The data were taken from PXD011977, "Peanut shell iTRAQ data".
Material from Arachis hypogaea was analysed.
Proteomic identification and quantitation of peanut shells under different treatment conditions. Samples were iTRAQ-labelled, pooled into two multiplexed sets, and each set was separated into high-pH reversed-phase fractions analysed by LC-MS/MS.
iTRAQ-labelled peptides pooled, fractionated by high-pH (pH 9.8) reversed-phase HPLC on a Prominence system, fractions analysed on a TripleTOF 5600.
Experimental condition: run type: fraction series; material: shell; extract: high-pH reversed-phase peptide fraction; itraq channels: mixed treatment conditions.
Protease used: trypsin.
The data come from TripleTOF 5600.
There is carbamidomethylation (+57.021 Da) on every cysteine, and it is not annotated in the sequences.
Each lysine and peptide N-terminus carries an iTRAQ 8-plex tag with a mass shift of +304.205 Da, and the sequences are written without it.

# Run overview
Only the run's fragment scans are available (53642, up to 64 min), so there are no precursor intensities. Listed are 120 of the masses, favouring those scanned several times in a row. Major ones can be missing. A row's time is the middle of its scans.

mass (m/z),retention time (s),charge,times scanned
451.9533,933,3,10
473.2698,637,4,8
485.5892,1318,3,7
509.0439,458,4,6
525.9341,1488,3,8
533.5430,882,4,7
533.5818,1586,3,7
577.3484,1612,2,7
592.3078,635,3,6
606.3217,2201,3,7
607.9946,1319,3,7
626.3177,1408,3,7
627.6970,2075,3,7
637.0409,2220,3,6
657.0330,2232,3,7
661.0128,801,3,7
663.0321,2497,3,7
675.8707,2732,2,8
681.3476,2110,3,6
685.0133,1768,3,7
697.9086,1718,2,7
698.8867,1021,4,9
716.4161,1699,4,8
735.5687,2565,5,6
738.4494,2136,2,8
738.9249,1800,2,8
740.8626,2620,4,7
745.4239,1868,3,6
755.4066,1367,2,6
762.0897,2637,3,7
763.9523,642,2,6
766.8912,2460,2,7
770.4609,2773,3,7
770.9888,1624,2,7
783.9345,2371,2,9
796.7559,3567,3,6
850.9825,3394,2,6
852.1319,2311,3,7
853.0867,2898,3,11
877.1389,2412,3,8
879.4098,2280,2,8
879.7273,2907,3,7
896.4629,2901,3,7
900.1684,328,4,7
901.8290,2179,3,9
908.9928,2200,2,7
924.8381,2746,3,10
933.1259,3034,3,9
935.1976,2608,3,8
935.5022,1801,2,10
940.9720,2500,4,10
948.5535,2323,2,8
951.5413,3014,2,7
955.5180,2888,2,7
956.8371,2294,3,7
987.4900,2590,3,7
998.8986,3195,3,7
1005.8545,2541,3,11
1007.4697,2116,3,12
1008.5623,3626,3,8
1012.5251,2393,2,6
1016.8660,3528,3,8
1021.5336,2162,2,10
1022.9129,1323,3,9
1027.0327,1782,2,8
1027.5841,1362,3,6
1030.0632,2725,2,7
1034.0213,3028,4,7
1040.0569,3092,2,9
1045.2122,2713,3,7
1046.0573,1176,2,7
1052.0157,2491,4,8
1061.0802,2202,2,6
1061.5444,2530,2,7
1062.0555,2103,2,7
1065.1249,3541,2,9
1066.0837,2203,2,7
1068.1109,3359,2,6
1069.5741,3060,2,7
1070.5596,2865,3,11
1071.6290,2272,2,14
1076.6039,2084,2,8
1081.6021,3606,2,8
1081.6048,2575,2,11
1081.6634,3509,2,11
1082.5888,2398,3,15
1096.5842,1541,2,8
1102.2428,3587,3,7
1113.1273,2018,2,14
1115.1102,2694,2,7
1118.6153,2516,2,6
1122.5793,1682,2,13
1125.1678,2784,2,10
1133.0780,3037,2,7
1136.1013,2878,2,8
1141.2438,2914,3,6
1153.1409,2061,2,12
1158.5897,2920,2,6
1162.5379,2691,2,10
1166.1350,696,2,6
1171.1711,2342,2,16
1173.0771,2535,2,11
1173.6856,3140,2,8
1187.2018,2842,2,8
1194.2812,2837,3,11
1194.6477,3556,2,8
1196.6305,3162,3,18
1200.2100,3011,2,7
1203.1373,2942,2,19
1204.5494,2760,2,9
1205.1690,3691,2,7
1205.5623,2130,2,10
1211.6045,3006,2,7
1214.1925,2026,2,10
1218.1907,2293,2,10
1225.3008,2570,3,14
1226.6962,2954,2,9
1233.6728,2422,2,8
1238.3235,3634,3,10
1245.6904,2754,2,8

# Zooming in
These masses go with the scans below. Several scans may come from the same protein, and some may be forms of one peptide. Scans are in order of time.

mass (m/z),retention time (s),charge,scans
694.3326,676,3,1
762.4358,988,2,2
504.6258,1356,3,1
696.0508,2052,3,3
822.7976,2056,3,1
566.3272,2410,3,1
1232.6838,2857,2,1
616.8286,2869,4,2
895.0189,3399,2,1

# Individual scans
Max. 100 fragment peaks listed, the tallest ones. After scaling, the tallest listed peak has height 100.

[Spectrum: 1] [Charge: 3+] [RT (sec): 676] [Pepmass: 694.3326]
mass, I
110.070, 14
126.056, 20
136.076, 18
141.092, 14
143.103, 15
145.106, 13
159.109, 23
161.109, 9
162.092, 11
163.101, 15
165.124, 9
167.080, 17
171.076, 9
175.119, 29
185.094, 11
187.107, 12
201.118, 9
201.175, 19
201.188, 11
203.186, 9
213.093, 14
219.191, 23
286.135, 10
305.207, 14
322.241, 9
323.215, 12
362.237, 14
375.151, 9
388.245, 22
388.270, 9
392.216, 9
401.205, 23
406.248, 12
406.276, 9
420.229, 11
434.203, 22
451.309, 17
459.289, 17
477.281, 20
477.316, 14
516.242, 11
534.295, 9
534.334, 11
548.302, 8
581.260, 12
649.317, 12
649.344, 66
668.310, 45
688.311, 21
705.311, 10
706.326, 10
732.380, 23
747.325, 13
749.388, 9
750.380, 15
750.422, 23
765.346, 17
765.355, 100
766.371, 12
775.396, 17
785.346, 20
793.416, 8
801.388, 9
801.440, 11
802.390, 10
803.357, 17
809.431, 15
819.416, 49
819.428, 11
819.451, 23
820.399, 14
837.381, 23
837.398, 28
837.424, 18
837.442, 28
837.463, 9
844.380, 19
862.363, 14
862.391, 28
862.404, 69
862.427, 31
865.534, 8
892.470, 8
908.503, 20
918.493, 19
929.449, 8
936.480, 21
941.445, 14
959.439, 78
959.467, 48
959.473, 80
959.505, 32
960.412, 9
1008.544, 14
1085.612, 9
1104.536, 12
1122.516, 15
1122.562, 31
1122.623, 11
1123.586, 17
Possible sequences:
1. TAGDTSVADPPPSFSGDR, confident
Peak assignments: y7+ = 765.355, y8+ = 862.404, b4+ = 649.344, b6-H2O+ = 819.416, y9+ = 959.467, y6+ = 668.310, b9+ = 1122.562, y1+ = 175.119, b5-H2O+ = 732.380, y4+ = 434.203, b7+ = 936.480, a7+ = 908.503, b7-H2O+ = 918.493, y8-H2O+ = 844.380, b6+ = 837.424, b2-H2O+ = 459.289, y15-H2O++ = 765.346, b5+ = 750.380, a6+ = 809.431, y9-H2O+ = 941.445, y5+ = 581.260, b9-H2O+ = 1104.536, internal PPSFS = 516.242

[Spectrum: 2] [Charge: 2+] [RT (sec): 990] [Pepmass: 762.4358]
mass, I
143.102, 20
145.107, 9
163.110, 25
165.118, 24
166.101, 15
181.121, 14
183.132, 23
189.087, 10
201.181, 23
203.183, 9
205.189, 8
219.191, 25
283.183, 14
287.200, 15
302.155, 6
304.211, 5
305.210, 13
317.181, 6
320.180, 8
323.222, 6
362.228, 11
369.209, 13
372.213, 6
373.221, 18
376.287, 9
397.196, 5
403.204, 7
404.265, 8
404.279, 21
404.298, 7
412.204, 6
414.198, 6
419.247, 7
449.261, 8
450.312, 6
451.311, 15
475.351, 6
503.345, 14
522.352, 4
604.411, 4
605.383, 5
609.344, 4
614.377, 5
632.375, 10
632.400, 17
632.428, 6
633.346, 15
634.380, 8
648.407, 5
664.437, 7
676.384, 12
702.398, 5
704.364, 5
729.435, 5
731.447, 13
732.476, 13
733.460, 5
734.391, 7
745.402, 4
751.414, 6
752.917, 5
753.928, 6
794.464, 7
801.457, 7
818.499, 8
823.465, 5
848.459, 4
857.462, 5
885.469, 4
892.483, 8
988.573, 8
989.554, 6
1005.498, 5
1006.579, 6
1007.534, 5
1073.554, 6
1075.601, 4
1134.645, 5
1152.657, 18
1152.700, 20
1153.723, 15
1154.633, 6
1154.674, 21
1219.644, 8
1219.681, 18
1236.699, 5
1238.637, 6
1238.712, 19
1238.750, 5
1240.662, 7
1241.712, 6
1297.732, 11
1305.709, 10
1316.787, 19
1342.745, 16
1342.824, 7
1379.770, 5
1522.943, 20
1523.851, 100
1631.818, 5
Possible sequences:
1. GSLNFSYK, fairly confident
Peak assignments: precursor+ = 1523.851, y1+ = 451.311, whole tag = 305.210, b4+ = 676.384, b1+ = 362.228, b2+ = 449.261, b6-H2O+ = 892.483, b7+ = 1073.554, precursor-NH3++ = 753.928, y2+ = 614.377, b5+ = 823.465, y4+ = 848.459, y6+ = 1075.601

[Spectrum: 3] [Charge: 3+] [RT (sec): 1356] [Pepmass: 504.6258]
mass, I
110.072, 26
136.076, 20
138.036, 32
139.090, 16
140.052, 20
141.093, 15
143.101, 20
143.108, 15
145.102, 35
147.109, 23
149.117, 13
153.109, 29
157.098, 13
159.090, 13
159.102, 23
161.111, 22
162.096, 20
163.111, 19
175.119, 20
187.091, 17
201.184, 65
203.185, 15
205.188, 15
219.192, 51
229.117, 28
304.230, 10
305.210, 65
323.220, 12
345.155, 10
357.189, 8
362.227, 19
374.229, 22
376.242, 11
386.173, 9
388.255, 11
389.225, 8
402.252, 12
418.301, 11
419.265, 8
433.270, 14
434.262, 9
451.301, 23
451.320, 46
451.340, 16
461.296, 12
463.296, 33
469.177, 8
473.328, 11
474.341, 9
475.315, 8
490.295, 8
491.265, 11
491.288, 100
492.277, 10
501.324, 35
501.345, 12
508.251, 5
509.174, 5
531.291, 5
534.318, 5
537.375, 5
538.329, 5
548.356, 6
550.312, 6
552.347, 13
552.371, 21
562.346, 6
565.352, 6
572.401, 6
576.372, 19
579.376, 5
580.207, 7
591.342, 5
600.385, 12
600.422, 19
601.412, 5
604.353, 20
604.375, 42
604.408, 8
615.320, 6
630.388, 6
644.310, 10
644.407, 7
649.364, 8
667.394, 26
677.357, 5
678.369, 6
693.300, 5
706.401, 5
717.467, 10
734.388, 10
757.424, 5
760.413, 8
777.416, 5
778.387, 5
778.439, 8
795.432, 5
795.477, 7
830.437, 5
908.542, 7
Possible sequences:
1. WILQDTK, confident
Peak assignments: b1+ = 491.288, y1+ = 451.320, b2+ = 604.375, a1+ = 463.296, y3+ = 667.394, y2+ = 552.371, a2+ = 576.372, imm. W = 159.090, b3+ = 717.467, y4-H2O++ = 389.225, y4-NH3+ = 778.439, y5+ = 908.542

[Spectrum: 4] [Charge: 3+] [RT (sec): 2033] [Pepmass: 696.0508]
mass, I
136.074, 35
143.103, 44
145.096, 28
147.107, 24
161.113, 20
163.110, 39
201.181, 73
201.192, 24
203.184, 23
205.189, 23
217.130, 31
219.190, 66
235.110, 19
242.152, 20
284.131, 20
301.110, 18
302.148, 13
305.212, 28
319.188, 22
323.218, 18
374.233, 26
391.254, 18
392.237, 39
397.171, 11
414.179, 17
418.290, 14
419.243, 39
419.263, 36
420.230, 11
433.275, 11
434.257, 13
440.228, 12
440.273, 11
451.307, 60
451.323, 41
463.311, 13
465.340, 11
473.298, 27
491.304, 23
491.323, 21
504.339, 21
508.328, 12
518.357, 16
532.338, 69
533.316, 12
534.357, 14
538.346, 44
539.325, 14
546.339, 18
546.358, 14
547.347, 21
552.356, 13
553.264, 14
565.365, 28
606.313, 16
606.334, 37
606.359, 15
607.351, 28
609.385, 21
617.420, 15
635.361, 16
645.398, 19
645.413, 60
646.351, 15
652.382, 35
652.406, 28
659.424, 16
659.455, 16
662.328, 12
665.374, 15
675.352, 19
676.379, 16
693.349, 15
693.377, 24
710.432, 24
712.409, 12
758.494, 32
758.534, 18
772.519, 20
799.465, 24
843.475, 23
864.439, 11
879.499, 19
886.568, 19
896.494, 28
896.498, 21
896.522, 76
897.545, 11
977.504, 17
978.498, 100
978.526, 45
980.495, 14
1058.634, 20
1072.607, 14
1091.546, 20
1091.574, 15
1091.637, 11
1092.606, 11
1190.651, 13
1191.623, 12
Possible sequences:
1. SVN[Deamidated]SLGDLVPFSNK, confident
Peak assignments: b7+ = 978.498, y5+ = 896.522, y1+ = 451.323, b1+ = 392.237, b3+ = 606.334, y3+ = 652.382, y2+ = 565.365, whole tag = 305.212, b2-H2O+ = 473.298, b4+ = 693.377, y4+ = 799.465, b2+ = 491.304, y2-H2O+ = 547.347, b4-H2O+ = 675.352, y5-NH3+ = 879.499, y3-NH3+ = 635.361, b8+ = 1091.574, a4+ = 665.374, a2+ = 463.311, b9+ = 1190.651, y7-NH3+ = 1091.637

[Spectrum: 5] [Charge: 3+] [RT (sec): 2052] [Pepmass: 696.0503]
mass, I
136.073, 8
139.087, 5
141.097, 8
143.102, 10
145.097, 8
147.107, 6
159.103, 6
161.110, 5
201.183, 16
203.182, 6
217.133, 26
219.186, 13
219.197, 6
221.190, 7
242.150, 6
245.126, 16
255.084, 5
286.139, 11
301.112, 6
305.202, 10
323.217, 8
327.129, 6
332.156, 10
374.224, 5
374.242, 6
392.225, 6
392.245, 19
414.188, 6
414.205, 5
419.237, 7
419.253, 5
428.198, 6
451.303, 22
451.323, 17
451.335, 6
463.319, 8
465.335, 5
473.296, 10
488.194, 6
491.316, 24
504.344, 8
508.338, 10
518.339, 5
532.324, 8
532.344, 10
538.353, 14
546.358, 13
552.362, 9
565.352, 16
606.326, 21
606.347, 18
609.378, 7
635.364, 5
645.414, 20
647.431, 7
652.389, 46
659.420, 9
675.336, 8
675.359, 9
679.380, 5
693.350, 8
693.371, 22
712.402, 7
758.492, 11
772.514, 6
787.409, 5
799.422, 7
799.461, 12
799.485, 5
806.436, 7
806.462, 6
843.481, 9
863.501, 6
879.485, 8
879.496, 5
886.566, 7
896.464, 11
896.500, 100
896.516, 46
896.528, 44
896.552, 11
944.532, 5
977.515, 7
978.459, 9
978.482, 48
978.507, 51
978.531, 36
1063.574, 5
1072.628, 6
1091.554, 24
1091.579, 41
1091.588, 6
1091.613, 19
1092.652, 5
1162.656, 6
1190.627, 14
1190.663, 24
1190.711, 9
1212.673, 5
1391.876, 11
Same precursor as scan 4 and at about the same time. Shared peaks include that scan's b7+, b8+, b9+, y1+, y2+, y3+, y4+ and y5+.
Possible sequences:
1. SVN[Deamidated]SLGDLVPFSNK, confident
Peak assignments: b7+ = 978.507, y3+ = 652.389, y5+ = 896.516, b9+ = 1190.663, b2+ = 491.316, b4+ = 693.371, b1+ = 392.245, b3+ = 606.347, y1+ = 451.323, y2+ = 565.352, y4+ = 799.461, internal LGD = 286.139, b2-H2O+ = 473.296, b4-H2O+ = 675.359, y5-NH3+ = 879.485, a2+ = 463.319, b5+ = 806.462, b8+ = 1091.588, y3-NH3+ = 635.364

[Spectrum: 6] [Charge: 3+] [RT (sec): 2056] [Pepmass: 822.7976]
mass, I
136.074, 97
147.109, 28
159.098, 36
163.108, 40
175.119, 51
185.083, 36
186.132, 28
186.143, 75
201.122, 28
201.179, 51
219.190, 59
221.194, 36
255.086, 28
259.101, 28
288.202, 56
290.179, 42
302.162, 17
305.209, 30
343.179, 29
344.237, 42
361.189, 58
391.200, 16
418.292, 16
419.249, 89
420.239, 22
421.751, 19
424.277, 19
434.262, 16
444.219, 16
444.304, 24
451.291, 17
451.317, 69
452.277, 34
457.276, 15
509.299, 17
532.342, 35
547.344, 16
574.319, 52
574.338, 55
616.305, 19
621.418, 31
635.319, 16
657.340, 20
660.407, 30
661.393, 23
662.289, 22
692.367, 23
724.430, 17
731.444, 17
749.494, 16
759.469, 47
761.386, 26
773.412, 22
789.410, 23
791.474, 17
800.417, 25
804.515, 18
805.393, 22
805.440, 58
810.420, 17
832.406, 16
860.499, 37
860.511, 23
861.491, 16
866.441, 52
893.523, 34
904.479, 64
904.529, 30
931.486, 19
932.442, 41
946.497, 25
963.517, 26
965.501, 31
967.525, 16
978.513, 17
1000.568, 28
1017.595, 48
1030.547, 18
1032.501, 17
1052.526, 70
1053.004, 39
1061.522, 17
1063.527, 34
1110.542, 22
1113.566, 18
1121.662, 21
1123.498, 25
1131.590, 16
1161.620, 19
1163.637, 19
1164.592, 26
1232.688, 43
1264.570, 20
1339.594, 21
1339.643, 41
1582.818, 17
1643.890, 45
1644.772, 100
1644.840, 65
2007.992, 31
Possible sequences:
1. DNTGLVISQIDLGSQGLK, fairly confident
Peak assignments: y1+ = 451.317, b5+ = 805.440, b7+ = 1017.595, b9+ = 1232.688, y6+ = 893.523, y3+ = 621.418, b7-NH3+ = 1000.568, b1+ = 420.239, y8+ = 1121.662, b3+ = 635.319, y4+ = 749.494

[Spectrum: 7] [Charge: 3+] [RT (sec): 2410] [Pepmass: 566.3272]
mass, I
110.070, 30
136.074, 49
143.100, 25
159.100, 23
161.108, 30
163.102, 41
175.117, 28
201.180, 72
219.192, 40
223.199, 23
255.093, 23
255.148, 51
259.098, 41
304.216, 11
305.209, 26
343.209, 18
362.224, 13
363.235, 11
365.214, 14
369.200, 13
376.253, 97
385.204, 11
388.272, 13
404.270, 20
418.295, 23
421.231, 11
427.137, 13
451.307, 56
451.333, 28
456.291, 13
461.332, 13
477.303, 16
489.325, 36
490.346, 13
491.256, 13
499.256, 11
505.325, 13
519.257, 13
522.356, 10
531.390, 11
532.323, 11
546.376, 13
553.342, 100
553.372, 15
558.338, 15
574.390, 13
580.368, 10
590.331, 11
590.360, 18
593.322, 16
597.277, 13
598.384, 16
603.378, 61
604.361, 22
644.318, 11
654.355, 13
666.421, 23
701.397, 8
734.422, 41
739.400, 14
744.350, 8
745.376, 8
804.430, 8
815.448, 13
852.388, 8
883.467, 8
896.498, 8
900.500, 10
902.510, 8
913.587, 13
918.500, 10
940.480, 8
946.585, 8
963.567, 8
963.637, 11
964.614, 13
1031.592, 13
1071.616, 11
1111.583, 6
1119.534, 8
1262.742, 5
Possible sequences:
1. AINMPSLIPLAPR, confident
Peak assignments: y5+ = 553.342, b1+ = 376.253, b3+ = 603.378, y2-NH3+ = 255.148, b4+ = 734.422, b2+ = 489.325, y1+ = 175.117, whole tag = 305.209, y6+ = 666.421, y3+ = 343.209, b7+ = 1031.592, a2+ = 461.332, y4+ = 456.291, b6-H2O+ = 900.500, b6+ = 918.500, y9-NH3+ = 946.585

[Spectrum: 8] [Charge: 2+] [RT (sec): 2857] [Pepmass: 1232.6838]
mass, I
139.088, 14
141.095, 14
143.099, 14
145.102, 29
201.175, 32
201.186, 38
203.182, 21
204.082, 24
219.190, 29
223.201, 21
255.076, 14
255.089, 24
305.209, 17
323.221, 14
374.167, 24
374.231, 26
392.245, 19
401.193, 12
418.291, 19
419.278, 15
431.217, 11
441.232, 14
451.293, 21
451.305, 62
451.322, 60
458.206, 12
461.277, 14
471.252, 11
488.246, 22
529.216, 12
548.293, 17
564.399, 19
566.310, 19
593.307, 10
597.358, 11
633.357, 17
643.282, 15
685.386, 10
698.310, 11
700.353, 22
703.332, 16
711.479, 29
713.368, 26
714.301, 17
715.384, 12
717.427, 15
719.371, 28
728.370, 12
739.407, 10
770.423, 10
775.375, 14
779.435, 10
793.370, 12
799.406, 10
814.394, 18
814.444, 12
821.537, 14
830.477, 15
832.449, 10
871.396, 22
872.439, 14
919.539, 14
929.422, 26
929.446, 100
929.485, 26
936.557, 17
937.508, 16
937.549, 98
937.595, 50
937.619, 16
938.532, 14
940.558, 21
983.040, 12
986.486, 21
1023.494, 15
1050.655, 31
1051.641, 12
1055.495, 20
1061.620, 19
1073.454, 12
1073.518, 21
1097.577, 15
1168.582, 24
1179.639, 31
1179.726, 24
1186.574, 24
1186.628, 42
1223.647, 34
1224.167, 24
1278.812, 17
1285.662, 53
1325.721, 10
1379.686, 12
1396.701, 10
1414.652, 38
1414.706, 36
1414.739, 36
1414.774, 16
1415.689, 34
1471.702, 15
Possible sequences:
1. SSSFTDGSLVEIPEFLK, confident
Peak assignments: b6+ = 929.446, y5+ = 937.549, y1+ = 451.322, b10+ = 1285.662, b11+ = 1414.706, precursor-H2O++ = 1223.647, y6+ = 1050.655, y3+ = 711.479, b4+ = 713.368, b9+ = 1186.574, precursor-NH3++ = 1224.167, b9-H2O+ = 1168.582, b8+ = 1073.518, b7+ = 986.486, b8-H2O+ = 1055.495, b3+ = 566.310, y2+ = 564.399, b1+ = 392.245, b3-H2O+ = 548.293, y5-H2O+ = 919.539, a4+ = 685.386, b11-H2O+ = 1396.701

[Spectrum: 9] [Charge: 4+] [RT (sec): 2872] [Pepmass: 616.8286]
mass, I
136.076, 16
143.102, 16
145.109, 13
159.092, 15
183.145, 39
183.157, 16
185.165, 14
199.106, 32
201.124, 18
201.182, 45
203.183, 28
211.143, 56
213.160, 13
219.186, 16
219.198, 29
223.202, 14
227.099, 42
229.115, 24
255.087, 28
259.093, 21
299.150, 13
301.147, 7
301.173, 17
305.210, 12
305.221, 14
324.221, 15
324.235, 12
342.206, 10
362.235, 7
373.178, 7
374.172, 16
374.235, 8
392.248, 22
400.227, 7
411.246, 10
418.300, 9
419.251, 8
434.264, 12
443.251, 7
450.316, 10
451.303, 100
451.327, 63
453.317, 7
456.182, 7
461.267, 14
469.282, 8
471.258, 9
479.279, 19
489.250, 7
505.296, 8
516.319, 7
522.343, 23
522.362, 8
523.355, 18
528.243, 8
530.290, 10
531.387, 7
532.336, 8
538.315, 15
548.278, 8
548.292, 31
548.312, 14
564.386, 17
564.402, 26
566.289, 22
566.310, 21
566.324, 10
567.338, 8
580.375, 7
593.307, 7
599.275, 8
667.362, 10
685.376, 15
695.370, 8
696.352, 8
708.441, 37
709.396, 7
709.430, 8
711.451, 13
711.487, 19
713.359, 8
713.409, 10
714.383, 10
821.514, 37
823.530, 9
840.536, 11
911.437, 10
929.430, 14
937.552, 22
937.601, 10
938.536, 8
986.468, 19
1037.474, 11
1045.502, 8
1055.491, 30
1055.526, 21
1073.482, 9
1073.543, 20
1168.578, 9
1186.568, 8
Same neutral mass as scan 8, in a different charge state and at about the same time. Shared peaks include that scan's b1+, b3+, b7+, b9+, y1+, y2+ and y5+.
Possible sequences:
1. SSSFTDGSLVEIPEFLK, confident
Peak assignments: y1+ = 451.327, b3-H2O+ = 548.292, b8-H2O+ = 1055.491, y2+ = 564.402, y5+ = 937.552, b1+ = 392.248, b3+ = 566.310, b2+ = 479.279, b7+ = 986.468, a3+ = 538.315, b2-H2O+ = 461.267, whole tag = 305.210, b6-H2O+ = 911.437, b9-H2O+ = 1168.578, b9+ = 1186.568, y5++ = 469.282, b4-H2O+ = 695.370

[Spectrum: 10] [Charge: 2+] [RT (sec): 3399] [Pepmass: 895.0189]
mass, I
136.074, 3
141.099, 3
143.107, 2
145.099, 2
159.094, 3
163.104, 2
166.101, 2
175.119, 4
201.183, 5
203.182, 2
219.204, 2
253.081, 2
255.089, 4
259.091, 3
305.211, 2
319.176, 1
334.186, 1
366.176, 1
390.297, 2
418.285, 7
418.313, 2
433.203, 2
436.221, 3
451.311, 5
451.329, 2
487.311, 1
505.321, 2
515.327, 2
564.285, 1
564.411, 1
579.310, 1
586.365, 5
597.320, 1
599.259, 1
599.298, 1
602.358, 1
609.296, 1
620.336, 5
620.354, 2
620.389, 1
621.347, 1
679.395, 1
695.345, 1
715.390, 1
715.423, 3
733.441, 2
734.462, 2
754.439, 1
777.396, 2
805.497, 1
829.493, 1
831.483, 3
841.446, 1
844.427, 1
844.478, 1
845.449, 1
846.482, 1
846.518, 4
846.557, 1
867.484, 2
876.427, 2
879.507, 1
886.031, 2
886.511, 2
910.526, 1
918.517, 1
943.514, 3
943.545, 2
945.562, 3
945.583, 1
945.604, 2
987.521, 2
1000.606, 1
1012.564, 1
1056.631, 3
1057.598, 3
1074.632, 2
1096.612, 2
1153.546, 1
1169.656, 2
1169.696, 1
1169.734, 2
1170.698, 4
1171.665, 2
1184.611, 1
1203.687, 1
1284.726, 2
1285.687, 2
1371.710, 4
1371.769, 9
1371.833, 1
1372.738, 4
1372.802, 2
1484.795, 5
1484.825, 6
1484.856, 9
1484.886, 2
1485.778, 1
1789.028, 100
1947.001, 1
Possible sequences:
1. LSDLLVEEANLLR, confident
Peak assignments: precursor+ = 1789.028, y12+ = 1371.769, b11-NH3+ = 1484.825, y5+ = 586.365, b10-NH3+ = 1371.710, y1+ = 175.119, b5+ = 846.518, y6+ = 715.423, b7-H2O+ = 1056.631, y8+ = 943.514, whole tag = 305.211, precursor-NH3++ = 886.511, y4+ = 515.327, b3+ = 620.354, b4+ = 733.441, precursor-H2O++ = 886.031, a1+ = 390.297, y11+ = 1284.726, b7+ = 1074.632, b2+ = 505.321, y10+ = 1169.696, b6+ = 945.583, b2-H2O+ = 487.311, b8+ = 1203.687

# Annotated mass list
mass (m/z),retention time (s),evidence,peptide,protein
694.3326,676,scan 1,TAGDTSVADPPPSFSGDR,Plastid lipid-associated protein/fibrillin conserved domain-containing protein (A0A445BI89)
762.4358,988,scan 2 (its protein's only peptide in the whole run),GSLNFSYK,C2 domain-containing protein (A0A445DIH3) (rests on one peptide)
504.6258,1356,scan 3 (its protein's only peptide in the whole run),WILQDTK,O-methyltransferase domain-containing protein (A0A444Y6D7) (rests on one peptide)
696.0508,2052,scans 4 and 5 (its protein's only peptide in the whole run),SVN[Deamidated]SLGDLVPFSNK,allene-oxide cyclase (A0A444X9B6) (rests on one peptide)
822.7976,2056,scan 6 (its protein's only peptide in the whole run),DNTGLVISQIDLGSQGLK,Malectin-like domain-containing protein (A0A444Z3B9) (rests on one peptide)
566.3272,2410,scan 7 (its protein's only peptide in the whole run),AINMPSLIPLAPR,calcium/calmodulin-dependent protein kinase (A0A445ET52) (rests on one peptide)
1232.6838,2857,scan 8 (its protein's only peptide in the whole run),SSSFTDGSLVEIPEFLK,Uncharacterized protein (A0A445CQH5) (rests on one peptide)
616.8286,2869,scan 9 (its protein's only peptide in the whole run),SSSFTDGSLVEIPEFLK,Uncharacterized protein (A0A445CQH5) (rests on one peptide)
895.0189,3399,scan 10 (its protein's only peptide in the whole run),LSDLLVEEANLLR,Disease resistance protein (A0A445DB81) (rests on one peptide)